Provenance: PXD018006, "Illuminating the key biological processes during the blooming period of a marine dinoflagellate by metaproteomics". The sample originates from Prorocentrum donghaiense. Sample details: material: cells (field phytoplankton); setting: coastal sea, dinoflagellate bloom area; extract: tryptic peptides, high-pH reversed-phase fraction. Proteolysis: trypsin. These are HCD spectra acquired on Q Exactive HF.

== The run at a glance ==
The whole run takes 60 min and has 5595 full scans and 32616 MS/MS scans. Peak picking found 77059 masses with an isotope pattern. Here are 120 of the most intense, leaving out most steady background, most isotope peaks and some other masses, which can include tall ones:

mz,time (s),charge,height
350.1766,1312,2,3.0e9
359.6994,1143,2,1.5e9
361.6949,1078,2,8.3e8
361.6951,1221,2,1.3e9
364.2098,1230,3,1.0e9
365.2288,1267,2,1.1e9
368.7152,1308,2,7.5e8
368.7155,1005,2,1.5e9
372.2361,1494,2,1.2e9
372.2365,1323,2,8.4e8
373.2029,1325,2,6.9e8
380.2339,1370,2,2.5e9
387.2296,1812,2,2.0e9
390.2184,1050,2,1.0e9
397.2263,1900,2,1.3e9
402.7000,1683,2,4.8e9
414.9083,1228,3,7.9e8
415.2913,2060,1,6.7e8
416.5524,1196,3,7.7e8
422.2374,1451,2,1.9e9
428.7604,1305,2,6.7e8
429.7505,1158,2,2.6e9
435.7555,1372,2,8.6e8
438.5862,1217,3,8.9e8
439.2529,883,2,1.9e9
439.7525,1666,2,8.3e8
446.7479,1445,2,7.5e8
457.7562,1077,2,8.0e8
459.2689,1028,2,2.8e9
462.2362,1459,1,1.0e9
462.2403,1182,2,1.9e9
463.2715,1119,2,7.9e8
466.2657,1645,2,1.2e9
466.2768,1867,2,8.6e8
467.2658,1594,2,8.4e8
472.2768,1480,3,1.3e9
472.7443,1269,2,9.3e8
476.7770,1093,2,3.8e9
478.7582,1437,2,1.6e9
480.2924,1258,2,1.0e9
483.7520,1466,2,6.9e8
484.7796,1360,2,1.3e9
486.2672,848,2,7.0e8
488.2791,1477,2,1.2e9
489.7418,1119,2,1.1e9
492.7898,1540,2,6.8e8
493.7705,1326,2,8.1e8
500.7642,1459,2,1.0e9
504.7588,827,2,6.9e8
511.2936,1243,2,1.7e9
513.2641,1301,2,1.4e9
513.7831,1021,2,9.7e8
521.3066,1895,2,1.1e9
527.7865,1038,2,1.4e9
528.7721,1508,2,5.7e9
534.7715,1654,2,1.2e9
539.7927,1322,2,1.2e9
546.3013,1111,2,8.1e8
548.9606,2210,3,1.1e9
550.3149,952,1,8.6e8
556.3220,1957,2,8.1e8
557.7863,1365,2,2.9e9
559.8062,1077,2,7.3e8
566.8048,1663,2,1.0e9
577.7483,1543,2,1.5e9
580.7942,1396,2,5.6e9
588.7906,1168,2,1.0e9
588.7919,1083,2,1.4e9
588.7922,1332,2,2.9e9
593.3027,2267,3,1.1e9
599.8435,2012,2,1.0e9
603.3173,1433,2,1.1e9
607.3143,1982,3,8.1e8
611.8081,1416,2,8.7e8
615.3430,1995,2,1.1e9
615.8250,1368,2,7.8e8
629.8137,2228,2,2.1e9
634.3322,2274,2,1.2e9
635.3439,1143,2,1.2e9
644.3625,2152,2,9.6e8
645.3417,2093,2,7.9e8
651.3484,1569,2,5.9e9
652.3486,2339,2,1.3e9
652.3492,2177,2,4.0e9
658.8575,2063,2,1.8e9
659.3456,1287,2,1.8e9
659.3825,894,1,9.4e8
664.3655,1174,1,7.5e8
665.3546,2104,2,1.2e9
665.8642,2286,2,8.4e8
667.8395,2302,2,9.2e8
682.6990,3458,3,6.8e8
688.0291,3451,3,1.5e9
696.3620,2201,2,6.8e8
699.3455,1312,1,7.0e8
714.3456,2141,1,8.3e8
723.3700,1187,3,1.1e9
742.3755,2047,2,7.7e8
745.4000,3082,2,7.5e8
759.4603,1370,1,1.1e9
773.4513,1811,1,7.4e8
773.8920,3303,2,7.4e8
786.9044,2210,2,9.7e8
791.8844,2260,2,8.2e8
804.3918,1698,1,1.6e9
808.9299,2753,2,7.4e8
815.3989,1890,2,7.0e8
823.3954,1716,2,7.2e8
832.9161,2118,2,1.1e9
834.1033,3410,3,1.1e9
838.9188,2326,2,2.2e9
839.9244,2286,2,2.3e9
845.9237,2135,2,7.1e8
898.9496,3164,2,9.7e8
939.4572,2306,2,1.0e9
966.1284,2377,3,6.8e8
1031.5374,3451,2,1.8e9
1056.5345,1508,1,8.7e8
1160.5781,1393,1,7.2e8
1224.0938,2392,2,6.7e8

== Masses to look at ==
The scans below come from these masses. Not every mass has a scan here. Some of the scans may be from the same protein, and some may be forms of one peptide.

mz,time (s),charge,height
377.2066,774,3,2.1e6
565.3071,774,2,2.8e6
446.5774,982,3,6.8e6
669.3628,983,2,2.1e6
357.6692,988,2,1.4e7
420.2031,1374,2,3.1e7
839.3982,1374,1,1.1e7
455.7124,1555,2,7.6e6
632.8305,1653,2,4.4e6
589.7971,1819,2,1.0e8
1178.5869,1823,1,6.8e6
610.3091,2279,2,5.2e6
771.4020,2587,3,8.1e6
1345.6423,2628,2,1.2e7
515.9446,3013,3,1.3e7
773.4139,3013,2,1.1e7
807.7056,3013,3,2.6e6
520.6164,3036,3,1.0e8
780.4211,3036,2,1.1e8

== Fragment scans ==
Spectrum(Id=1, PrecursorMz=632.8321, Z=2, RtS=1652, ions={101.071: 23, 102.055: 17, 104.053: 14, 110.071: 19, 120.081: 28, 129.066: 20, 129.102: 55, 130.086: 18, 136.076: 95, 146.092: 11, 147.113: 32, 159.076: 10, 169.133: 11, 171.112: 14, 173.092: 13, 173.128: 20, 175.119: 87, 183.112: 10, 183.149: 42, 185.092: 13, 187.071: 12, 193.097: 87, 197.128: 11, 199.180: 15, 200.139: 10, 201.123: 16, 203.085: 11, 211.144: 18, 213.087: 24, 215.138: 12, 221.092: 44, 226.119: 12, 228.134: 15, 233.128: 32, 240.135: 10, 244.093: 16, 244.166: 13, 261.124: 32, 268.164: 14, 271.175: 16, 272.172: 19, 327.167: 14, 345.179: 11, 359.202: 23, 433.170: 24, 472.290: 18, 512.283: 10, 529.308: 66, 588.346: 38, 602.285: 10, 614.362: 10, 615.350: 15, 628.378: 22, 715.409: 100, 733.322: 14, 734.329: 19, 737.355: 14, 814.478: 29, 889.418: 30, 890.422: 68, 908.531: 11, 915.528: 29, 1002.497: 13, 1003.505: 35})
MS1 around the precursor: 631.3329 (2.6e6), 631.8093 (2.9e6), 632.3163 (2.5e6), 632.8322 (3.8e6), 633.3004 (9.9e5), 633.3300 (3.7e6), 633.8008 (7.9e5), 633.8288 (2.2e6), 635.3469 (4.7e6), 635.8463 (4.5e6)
Suggested sequence: GYETVSVGPSLR
Conf.: 99%
Could also be: none
From: Peptidase A1 domain-containing protein (PCOR1329_LOCUS77586, A0ABN9XNX0, Prorocentrum cordatum)
Peak identities:
102.06: Imm-E
136.08: Imm-Y
173.13: int. TV-28
175.12: y1
183.11: int. TV-18
185.09: int. PS
193.10: a2
201.12: int. TV
221.09: b2
271.18: y2-17
433.17: b4-18
472.29: y4
512.28: y5-17
529.31: y5
628.38: y6
715.41: y7
814.48: y8
890.42: b9
915.53: y9

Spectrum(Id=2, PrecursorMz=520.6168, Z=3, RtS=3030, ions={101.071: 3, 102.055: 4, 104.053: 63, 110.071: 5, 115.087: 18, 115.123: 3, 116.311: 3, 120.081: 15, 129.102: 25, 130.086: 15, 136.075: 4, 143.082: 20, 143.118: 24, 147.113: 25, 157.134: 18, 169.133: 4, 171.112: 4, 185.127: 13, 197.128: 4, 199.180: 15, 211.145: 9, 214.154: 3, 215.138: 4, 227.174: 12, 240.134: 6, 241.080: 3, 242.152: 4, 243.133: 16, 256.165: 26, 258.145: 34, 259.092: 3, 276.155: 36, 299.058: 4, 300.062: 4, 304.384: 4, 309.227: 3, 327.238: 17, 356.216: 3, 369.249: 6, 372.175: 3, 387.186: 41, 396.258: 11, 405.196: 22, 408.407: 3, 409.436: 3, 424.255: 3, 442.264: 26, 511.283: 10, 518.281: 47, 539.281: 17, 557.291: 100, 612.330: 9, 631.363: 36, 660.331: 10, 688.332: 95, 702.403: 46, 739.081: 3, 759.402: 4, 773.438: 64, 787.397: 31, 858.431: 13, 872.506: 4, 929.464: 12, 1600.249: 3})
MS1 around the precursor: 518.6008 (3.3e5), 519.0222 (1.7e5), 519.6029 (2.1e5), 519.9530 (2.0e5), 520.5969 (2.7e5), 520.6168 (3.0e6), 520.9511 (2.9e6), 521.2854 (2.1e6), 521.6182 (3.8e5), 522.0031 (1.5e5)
Suggested sequence: K[Methyl]AIDDMVAALLEEK
Conf.: 90%
Could also be: none
From: Uncharacterized protein (PCOR1329_LOCUS51780, A0ABN9UWM6, Prorocentrum cordatum)
Peak identities:
102.06: Imm-E
104.05: Imm-M
115.09: int. AA-28
115.12: a1
129.10: y1-18
130.09: y1-17
143.08: int. AA
143.12: int. VA-28
147.11: y1
157.13: int. AI-28
171.11: int. VA
185.13: int. AI
197.13: b2-17
199.18: int. LL-28
214.15: b2
215.14: int. LE-28
227.17: int. LL
241.08: int. EE-18
243.13: int. LE
256.17: int. AAL
258.15: y2-18
259.09: int. EE
276.16: y2
309.23: b3-18
327.24: b3
356.22: int. LLE
369.25: int. AALL
372.18: int. LEE
387.19: y3-18
405.20: y3
424.26: b4-18
442.26: b4
518.28: y4
539.28: b5-18
557.29: b5
631.36: y5
688.33: b6
702.40: y6
759.40: a7
773.44: y7
787.40: b7
858.43: b8
872.51: y8
929.46: b9

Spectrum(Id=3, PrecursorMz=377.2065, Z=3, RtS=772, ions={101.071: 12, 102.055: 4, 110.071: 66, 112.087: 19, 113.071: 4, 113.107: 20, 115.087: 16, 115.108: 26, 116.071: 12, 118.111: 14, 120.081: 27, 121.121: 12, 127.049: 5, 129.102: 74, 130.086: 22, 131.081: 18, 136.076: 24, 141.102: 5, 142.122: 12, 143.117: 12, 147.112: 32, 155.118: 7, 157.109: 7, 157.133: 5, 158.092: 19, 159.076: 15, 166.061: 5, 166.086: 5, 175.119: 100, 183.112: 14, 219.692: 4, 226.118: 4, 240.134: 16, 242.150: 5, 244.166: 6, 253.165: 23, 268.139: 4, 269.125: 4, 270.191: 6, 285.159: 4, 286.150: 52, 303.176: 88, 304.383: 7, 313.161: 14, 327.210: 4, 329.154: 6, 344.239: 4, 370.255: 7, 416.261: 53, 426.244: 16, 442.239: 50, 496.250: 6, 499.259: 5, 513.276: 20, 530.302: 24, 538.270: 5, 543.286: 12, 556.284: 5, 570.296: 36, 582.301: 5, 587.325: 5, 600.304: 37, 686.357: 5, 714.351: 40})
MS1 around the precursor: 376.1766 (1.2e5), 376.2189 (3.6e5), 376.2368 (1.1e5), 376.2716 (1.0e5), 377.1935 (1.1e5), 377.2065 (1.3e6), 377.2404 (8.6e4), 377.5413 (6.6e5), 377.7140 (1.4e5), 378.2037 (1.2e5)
Suggested sequence: LRGDTGNIQR
Conf.: 99%
Could also be: none
From: Phospholipid scramblase (PCOR1329_LOCUS28332, A0ABN9SBJ3, Prorocentrum cordatum)
Peak identities:
101.07: Imm-Q
112.09: Imm-R-17
131.08: int. TG-28
157.11: y1-18
158.09: y1-17
159.08: int. TG
175.12: y1
242.15: int. IQ
253.17: b2-17
270.19: b2
286.15: y2-17
303.18: y2
327.21: b3
329.15: int. RGD
416.26: y3
442.24: b4
513.28: y4-17
530.30: y4
543.29: b5
570.30: y5-17
582.30: b6-18
587.33: y5
600.30: b6
686.36: a7
714.35: b7

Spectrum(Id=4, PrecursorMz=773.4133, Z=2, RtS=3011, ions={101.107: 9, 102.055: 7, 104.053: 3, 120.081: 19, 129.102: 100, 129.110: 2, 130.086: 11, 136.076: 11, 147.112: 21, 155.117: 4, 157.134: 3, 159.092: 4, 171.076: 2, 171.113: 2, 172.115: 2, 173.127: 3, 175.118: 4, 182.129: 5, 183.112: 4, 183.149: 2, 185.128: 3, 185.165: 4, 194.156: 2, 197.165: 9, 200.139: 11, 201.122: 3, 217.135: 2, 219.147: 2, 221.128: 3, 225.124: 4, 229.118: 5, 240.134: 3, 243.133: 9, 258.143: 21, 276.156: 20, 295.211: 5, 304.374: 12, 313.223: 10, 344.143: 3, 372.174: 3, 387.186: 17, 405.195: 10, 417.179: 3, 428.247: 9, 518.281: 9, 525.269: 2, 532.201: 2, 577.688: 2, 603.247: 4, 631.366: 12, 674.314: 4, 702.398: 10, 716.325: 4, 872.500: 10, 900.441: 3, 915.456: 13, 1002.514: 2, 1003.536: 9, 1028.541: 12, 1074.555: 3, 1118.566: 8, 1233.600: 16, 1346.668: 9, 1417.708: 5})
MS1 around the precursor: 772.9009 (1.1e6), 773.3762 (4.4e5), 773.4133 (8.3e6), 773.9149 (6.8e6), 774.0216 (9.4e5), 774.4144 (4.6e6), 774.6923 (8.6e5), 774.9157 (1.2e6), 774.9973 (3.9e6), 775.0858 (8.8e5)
Relative to scan 2, the neutral mass is about 14.02 Da lighter. Shared peaks include scan 2's y1, y2, y3, y4, y5, y6 and y8. Shifted by that mass: scan 2's b2 to 200.14, b3 to 313.22, b4 to 428.25, b6 to 674.31, b9 to 915.46.
Suggested sequence: KAIDDMVAALLEEK
Conf.: 99%
Could also be: none
From: Uncharacterized protein (PCOR1329_LOCUS51780, A0ABN9UWM6, Prorocentrum cordatum)
Peak identities:
101.11: a1
102.06: Imm-E
104.05: Imm-M
129.10: y1-18
130.09: y1-17
147.11: y1
157.13: int. AI-28
171.11: int. VA
182.13: b2-18
183.11: b2-17
185.13: int. AI
200.14: b2
201.12: int. ID-28
225.12: int. LE-18
229.12: int. ID
243.13: int. LE
258.14: y2-18
276.16: y2
295.21: b3-18
313.22: b3
344.14: int. IDD
372.17: int. LEE
387.19: y3-18
405.20: y3
417.18: int. DMVA
428.25: b4
518.28: y4
525.27: b5-18
631.37: y5
674.31: b6
702.40: y6
872.50: y8
915.46: b9
1003.54: y9
1028.54: b10
1118.57: y10
1233.60: y11
1346.67: y12
1417.71: y13

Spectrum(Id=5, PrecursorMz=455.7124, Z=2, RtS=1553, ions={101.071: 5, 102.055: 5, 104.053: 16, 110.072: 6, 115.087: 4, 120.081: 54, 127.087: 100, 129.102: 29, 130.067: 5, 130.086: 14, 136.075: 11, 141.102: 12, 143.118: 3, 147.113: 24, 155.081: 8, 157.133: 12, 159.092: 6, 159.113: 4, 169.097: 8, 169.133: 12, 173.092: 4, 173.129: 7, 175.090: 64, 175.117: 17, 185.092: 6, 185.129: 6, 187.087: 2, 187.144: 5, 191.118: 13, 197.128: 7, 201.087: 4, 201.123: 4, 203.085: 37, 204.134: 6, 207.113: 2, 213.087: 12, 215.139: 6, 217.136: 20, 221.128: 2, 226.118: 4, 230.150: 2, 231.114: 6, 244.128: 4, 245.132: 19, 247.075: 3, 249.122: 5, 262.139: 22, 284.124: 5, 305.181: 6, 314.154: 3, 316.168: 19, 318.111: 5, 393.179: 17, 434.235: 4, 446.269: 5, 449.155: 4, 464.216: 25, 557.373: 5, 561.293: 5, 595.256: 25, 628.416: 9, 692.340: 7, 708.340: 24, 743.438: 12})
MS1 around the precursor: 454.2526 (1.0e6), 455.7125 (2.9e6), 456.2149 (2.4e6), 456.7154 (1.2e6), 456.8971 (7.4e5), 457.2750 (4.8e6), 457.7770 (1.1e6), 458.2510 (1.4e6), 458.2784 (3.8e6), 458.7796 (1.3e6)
Suggested sequence: AMLMAMDK
Conf.: 99%
Could also be: none
From: malate dehydrogenase (PCOR1329_LOCUS67724, A0ABN9WIN2, Prorocentrum cordatum)
Peak identities:
104.05: Imm-M
129.10: y1-18
130.09: y1-17
147.11: y1
175.09: a2
203.09: b2
244.13: y2-18
262.14: y2
316.17: b3
318.11: int. AMD
393.18: y3
449.16: int. MAMD
464.22: y4
595.26: y5
708.34: y6

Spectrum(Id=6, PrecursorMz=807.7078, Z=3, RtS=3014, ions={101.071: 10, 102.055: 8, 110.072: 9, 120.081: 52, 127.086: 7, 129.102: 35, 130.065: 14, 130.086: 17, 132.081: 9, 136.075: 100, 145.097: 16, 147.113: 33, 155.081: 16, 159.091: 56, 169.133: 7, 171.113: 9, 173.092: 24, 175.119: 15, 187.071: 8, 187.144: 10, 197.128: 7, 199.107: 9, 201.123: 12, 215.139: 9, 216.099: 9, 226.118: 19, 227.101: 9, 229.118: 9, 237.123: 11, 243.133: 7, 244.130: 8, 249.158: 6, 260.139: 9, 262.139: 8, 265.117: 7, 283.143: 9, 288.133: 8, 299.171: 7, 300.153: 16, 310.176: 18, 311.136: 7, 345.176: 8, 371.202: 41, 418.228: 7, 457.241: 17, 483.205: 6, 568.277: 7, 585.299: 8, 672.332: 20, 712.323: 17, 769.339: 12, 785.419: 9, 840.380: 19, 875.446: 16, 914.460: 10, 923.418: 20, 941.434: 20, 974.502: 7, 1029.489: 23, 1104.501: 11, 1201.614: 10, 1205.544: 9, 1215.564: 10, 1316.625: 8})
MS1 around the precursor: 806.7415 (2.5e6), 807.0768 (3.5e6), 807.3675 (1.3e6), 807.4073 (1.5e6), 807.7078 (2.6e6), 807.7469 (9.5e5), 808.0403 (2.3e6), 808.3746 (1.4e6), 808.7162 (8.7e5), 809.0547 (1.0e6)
Suggested sequence: RVDPEDGTAYTWDELSQFYK selected as M+1
Conf.: 95%
Could also be: none
From: a variant or close relative of malate dehydrogenase (PCOR1329_LOCUS67724, A0ABN9WIN2, Prorocentrum cordatum)
Peak identities:
101.07: Imm-Q
102.06: Imm-E
120.08: b2-17^2
129.10: y1-18
130.09: y1-17
136.08: Imm-Y
145.10: int. TA-28
147.11: y1
155.08: int. TA-18
159.09: Imm-W
173.09: int. TA
199.11: int. PE-28
201.12: int. LS
215.14: int. EL-28
216.10: int. SQ
226.12: b4-17^2
227.10: int. PE
237.12: int. YT-28
243.13: int. EL
260.14: int. TW-28
265.12: int. YT
283.14: int. FY-28
288.13: int. TW
310.18: y2
311.14: int. FY
371.20: b3
457.24: y3
568.28: y4-17
585.30: y4
672.33: y5
712.32: b6
769.34: b7
785.42: y6
914.46: y7
923.42: b9-18
941.43: b9
1029.49: y8
1104.50: b10
1205.54: b11
1215.56: y9
1316.63: y10

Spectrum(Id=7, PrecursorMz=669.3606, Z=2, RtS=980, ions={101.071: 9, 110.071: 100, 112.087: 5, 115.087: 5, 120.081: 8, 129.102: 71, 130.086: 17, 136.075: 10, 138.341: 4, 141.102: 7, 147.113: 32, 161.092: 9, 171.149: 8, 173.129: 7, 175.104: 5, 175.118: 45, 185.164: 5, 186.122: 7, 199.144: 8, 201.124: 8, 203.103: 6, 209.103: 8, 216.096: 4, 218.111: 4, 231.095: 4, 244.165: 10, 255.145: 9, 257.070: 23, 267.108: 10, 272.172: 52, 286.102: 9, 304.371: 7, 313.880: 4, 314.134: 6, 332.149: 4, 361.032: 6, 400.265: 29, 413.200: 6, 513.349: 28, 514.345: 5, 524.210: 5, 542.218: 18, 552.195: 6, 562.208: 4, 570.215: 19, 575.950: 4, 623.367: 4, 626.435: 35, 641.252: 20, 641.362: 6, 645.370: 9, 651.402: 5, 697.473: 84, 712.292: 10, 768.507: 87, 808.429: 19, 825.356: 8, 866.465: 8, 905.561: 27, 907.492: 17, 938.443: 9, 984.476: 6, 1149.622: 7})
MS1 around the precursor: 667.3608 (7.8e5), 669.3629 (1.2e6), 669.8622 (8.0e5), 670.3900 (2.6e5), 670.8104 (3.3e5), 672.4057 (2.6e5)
Suggested sequence: TSDEHAALLKPR
Conf.: 99%
Could also be: none
From: Uncharacterized protein (PCOR1329_LOCUS45737, A0ABN9U8E9, Prorocentrum cordatum)
Peak identities:
110.07: Imm-H
112.09: Imm-R-17
161.09: a2
175.12: y1
209.10: int. HA
255.15: y2-17
267.11: int. EH
272.17: y2
286.10: b3-18
400.27: y3
513.35: y4
542.22: a5
552.20: b5-18
570.22: b5
626.44: y5
641.25: b6
697.47: y6
712.29: b7
768.51: y7
905.56: y8
938.44: b9
1149.62: y10

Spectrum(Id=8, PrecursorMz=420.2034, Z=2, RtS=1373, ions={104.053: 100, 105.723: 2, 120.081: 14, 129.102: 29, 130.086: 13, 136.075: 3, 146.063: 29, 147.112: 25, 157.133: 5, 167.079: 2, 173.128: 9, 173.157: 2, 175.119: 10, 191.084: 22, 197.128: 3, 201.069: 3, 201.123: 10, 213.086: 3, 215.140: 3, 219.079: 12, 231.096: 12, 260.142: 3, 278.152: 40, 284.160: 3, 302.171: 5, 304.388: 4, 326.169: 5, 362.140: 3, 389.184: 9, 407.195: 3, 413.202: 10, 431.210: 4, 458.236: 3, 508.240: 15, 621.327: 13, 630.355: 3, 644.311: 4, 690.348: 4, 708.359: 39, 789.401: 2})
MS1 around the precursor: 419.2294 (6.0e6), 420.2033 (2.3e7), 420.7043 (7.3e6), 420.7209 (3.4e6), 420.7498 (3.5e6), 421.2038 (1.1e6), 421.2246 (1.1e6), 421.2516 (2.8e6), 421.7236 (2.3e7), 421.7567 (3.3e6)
Suggested sequence: MSLTEMK
Conf.: 99%
Could also be: none
From: isocitrate lyase (PCOR1329_LOCUS45473, A0ABN9U5Q3, Prorocentrum cordatum)
Peak identities:
104.05: Imm-M
129.10: y1-18
130.09: y1-17
147.11: y1
173.13: int. SL-28
191.08: a2
197.13: int. LT-18
201.07: b2-18
201.12: int. SL
213.09: int. TE-18
215.14: int. LT
219.08: b2
231.10: int. TE
260.14: y2-18
278.15: y2
284.16: int. SLT-18
302.17: int. SLT
362.14: int. TEM
389.18: y3-18
407.20: y3
431.21: int. SLTE
508.24: y4
621.33: y5
690.35: y6-18
708.36: y6

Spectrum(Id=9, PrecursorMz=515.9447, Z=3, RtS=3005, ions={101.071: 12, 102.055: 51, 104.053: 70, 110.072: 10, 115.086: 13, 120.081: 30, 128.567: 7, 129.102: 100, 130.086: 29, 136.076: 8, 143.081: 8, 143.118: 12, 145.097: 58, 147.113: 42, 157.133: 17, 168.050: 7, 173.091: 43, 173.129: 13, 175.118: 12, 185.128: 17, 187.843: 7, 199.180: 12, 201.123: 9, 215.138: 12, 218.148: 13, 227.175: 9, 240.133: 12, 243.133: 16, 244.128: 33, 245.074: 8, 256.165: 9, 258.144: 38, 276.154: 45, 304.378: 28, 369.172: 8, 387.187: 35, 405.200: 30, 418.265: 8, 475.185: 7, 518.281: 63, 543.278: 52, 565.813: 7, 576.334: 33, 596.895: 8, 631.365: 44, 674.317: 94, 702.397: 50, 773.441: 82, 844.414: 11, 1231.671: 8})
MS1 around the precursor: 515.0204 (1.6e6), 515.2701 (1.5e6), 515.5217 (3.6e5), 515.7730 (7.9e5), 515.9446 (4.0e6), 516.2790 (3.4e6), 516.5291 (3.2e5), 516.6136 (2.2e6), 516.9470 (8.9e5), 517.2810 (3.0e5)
The same neutral mass as scan 4, in a different charge state and at about the same time. The peaks in common include scan 4's b6, y1, y2, y3, y4, y5 and y6.
Suggested sequence: KAIDDMVAALLEEK
Conf.: 99%
Could also be: none
From: Uncharacterized protein (PCOR1329_LOCUS51780, A0ABN9UWM6, Prorocentrum cordatum)
Peak identities:
102.06: Imm-E
104.05: Imm-M
115.09: int. AA-28
129.10: y1-18
130.09: y1-17
143.08: int. AA
147.11: y1
157.13: int. AI-28
185.13: int. AI
199.18: int. LL-28
215.14: int. LE-28
227.18: int. LL
243.13: int. LE
256.17: int. AAL
258.14: y2-18
276.15: y2
387.19: y3-18
405.20: y3
475.19: int. IDDM
518.28: y4
543.28: b5
631.37: y5
674.32: b6
702.40: y6
773.44: y7
844.41: b8

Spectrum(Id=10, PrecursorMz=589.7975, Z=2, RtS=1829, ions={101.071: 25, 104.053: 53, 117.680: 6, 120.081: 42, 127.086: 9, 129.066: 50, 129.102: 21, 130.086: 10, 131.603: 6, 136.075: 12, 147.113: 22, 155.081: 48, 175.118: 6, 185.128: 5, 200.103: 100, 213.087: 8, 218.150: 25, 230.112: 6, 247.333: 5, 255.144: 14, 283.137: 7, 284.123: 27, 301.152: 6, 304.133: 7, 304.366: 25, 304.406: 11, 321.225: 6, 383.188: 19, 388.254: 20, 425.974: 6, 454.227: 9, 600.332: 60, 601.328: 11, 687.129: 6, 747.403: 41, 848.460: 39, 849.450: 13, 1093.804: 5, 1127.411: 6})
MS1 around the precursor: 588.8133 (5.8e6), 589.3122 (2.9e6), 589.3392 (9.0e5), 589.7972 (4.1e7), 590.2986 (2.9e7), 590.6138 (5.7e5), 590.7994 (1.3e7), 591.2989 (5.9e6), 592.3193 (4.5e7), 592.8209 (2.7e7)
Suggested sequence: AGAMTFPDAVAK
Conf.: 99%
Could also be: none
From: a variant or close relative of isocitrate lyase (PCOR1329_LOCUS45473, A0ABN9U5Q3, Prorocentrum cordatum)
Peak identities:
101.07: a2
104.05: Imm-M
120.08: Imm-F
129.07: b2
129.10: y1-18
130.09: y1-17
147.11: y1
200.10: b3
213.09: int. PD
218.15: y2
284.12: int. PDA
304.13: int. AMT
388.25: y4
454.23: int. PDAVA
600.33: y6
747.40: y7

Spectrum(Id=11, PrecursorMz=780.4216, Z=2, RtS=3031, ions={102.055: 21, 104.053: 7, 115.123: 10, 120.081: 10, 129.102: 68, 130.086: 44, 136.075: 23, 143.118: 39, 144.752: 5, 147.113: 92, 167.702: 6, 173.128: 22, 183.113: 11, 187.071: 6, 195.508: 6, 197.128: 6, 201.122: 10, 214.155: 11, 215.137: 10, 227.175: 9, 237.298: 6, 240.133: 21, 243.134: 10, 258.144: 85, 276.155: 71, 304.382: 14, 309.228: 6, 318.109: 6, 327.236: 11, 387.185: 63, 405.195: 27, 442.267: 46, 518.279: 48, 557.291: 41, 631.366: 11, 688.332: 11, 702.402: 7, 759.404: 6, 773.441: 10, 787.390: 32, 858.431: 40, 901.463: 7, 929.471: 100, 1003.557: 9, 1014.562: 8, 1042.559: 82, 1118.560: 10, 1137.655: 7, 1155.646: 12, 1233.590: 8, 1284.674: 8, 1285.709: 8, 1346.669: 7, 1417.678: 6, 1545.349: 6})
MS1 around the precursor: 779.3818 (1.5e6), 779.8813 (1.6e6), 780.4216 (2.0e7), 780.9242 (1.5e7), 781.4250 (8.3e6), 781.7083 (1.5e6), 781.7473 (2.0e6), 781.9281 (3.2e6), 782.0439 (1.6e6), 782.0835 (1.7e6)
Same neutral mass as scan 2, at another charge and at about the same time. Recurring here: scan 2's b9, y1, y2, y3, y4, y5, y6 and y7.
Suggested sequence: K[Methyl]AIDDMVAALLEEK
Conf.: 90%
Could also be: none
From: Uncharacterized protein (PCOR1329_LOCUS51780, A0ABN9UWM6, Prorocentrum cordatum)
Peak identities:
102.06: Imm-E
104.05: Imm-M
115.12: a1
129.10: y1-18
130.09: y1-17
147.11: y1
197.13: b2-17
214.16: b2
215.14: int. LE-28
227.18: int. LL
243.13: int. LE
258.14: y2-18
276.16: y2
309.23: b3-18
327.24: b3
387.19: y3-18
405.20: y3
442.27: b4
518.28: y4
557.29: b5
631.37: y5
688.33: b6
702.40: y6
759.40: a7
773.44: y7
787.39: b7
858.43: b8
929.47: b9
1003.56: y9
1014.56: a10
1042.56: b10
1118.56: y10
1137.66: b11-18
1155.65: b11
1233.59: y11
1284.67: b12
1346.67: y12

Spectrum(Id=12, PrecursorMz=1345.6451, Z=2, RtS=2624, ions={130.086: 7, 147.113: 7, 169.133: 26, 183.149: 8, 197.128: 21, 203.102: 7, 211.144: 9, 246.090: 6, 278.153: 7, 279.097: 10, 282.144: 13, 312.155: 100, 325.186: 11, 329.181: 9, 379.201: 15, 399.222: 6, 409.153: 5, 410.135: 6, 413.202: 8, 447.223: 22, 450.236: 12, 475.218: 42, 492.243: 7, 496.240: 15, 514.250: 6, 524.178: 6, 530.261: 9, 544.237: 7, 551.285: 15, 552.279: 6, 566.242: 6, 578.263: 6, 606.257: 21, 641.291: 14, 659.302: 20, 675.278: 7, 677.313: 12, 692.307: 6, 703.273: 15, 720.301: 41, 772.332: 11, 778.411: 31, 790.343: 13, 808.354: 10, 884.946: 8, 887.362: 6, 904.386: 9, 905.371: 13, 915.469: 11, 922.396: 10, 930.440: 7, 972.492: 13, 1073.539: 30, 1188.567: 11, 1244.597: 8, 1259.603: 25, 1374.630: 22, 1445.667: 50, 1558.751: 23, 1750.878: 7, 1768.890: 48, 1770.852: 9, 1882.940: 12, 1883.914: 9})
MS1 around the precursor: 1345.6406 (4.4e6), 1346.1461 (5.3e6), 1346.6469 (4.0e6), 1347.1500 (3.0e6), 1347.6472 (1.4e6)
Suggested sequence: unidentified

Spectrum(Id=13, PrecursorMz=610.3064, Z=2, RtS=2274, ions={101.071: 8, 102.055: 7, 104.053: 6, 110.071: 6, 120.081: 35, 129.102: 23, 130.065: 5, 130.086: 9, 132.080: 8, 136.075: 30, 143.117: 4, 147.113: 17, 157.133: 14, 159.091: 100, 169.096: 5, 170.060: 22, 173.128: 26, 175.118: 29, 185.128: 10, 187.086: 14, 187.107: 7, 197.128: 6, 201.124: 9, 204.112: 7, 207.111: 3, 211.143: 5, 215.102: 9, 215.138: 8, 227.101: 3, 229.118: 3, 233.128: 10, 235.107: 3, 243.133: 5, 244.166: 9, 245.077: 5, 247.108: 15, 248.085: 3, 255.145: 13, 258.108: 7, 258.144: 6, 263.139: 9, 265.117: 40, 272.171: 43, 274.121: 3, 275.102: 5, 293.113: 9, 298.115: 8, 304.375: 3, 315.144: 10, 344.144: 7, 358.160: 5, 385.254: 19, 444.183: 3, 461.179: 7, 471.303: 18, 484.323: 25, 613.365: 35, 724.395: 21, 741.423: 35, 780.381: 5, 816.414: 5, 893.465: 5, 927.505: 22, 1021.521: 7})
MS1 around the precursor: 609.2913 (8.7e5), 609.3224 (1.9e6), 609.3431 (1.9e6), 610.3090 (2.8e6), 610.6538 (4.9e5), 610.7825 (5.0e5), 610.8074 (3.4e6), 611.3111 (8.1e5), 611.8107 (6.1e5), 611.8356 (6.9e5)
Suggested sequence: EYWQEVLPR
Conf.: 99%
Could also be: none
From: Uncharacterized protein (PCOR1329_LOCUS68344, A0ABN9WKZ0, Prorocentrum cordatum)
Peak identities:
101.07: Imm-Q
102.06: a1
136.08: Imm-Y
159.09: Imm-W
175.12: y1
201.12: int. EV-28
211.14: int. LP
229.12: int. EV
255.15: y2-17
258.11: int. QE
265.12: a2
272.17: y2
275.10: b2-18
293.11: b2
315.14: int. WQ
385.25: y3
444.18: int. WQE
461.18: b3-18
484.32: y4
613.37: y5
724.40: y6-17
741.42: y6
927.51: y7

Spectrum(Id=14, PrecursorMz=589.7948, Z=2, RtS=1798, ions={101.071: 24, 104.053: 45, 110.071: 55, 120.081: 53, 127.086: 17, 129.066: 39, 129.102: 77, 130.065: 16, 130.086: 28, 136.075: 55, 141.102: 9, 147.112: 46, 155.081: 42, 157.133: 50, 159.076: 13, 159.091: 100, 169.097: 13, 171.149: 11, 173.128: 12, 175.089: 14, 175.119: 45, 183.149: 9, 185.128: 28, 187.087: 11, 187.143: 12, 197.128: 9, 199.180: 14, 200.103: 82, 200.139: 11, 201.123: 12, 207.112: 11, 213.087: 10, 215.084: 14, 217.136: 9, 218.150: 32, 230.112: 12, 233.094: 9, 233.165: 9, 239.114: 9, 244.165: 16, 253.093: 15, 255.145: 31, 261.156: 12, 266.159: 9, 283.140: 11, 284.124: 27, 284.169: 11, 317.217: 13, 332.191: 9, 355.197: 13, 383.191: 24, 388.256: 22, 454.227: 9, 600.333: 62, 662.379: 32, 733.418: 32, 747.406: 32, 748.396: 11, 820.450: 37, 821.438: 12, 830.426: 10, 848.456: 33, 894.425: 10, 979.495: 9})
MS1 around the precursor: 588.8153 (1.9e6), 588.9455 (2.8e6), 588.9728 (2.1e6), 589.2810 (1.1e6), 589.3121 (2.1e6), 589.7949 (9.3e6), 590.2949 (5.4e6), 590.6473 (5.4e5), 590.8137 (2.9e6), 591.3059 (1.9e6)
Same precursor as scan 10. The peaks in common include that scan's b2, b3, y1, y2, y4, y6 and y7.
Suggested sequence: AGAMTFPDAVAK
Conf.: 99%
Could also be: none
From: a variant or close relative of isocitrate lyase (PCOR1329_LOCUS45473, A0ABN9U5Q3, Prorocentrum cordatum)
Peak identities:
101.07: a2
104.05: Imm-M
120.08: Imm-F
129.07: b2
129.10: y1-18
130.09: y1-17
147.11: y1
200.10: b3
200.14: y2-18
201.12: y2-17
218.15: y2
284.12: int. PDA
317.22: y3
383.19: int. PDAV
388.26: y4
454.23: int. PDAVA
600.33: y6
747.41: y7
848.46: y8
979.50: y9

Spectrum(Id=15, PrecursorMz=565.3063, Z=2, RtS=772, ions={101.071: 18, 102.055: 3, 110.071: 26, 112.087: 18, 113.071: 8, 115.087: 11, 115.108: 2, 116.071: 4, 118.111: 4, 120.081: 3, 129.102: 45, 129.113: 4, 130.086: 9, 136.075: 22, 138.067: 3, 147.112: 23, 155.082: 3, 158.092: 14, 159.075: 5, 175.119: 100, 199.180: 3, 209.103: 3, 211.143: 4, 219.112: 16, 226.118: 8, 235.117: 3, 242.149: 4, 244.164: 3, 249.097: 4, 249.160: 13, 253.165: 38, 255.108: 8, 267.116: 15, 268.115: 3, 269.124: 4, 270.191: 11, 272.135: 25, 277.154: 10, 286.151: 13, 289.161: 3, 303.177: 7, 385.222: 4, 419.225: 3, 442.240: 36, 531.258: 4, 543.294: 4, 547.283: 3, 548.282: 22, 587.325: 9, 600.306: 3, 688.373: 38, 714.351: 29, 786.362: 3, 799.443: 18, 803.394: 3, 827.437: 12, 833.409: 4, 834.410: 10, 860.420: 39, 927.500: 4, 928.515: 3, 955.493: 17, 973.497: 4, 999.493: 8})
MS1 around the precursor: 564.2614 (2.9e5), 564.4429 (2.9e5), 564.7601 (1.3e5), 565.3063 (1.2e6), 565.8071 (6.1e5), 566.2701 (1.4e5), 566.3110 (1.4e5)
Same neutral mass as scan 3, at another charge and at about the same time. Recurring here: scan 3's b2, b4, b6, b7, y1, y2 and y5.
Suggested sequence: LRGDTGNIQR
Conf.: 99%
Could also be: none
From: Phospholipid scramblase (PCOR1329_LOCUS28332, A0ABN9SBJ3, Prorocentrum cordatum)
Peak identities:
101.07: Imm-Q
112.09: Imm-R-17
129.11: Imm-R
158.09: y1-17
159.08: int. TG
175.12: y1
242.15: int. IQ
253.17: b2-17
270.19: b2
286.15: y2-17
303.18: y2
442.24: b4
587.33: y5
600.31: b6
688.37: y6
714.35: b7
799.44: a8
803.39: y7
827.44: b8
860.42: y8
927.50: a9
955.49: b9
999.49: y9-17

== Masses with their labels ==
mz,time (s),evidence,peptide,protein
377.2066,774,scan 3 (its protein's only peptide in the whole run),LRGDTGNIQR,Phospholipid scramblase (A0ABN9SBJ3) (rests on one peptide)
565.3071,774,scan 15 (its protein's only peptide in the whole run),LRGDTGNIQR,Phospholipid scramblase (A0ABN9SBJ3) (rests on one peptide)
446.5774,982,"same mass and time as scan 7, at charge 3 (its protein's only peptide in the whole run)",TSDEHAALLKPR,Uncharacterized protein (A0ABN9U8E9) (rests on one peptide)
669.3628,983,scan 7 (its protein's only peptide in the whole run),TSDEHAALLKPR,Uncharacterized protein (A0ABN9U8E9) (rests on one peptide)
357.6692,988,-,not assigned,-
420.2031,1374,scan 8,MSLTEMK,isocitrate lyase (A0ABN9U5Q3)
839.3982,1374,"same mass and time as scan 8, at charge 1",MSLTEMK,isocitrate lyase (A0ABN9U5Q3)
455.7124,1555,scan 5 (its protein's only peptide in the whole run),AMLMAMDK,malate dehydrogenase (A0ABN9WIN2) (rests on one peptide)
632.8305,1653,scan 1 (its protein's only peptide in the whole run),GYETVSVGPSLR,Peptidase A1 domain-containing protein (A0ABN9XNX0) (rests on one peptide)
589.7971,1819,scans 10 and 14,AGAMTFPDAVAK,a variant or close relative of isocitrate lyase (A0ABN9U5Q3)
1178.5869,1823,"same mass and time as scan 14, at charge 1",AGAMTFPDAVAK,a variant or close relative of isocitrate lyase (A0ABN9U5Q3)
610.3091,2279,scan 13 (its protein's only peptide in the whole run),EYWQEVLPR,Uncharacterized protein (A0ABN9WKZ0) (rests on one peptide)
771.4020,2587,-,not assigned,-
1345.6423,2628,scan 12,not assigned,-
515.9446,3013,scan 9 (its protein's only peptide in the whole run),KAIDDMVAALLEEK,Uncharacterized protein (A0ABN9UWM6) (rests on one peptide)
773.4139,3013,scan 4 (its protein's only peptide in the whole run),KAIDDMVAALLEEK,Uncharacterized protein (A0ABN9UWM6) (rests on one peptide)
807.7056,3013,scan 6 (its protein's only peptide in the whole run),RVDPEDGTAYTWDELSQFYK selected as M+1,a variant or close relative of malate dehydrogenase (A0ABN9WIN2) (rests on one peptide)
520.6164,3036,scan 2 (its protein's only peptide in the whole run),K[Methyl]AIDDMVAALLEEK,Uncharacterized protein (A0ABN9UWM6) (rests on one peptide)
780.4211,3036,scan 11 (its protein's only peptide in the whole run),K[Methyl]AIDDMVAALLEEK,Uncharacterized protein (A0ABN9UWM6) (rests on one peptide)

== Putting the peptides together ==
- Scans 5 and 6: 2 peptides of malate dehydrogenase (PCOR1329_LOCUS67724, A0ABN9WIN2, Prorocentrum cordatum) or of its close relatives.
- Scans 8, 10 and 14: 2 peptides of isocitrate lyase (PCOR1329_LOCUS45473, A0ABN9U5Q3, Prorocentrum cordatum) or of its close relatives.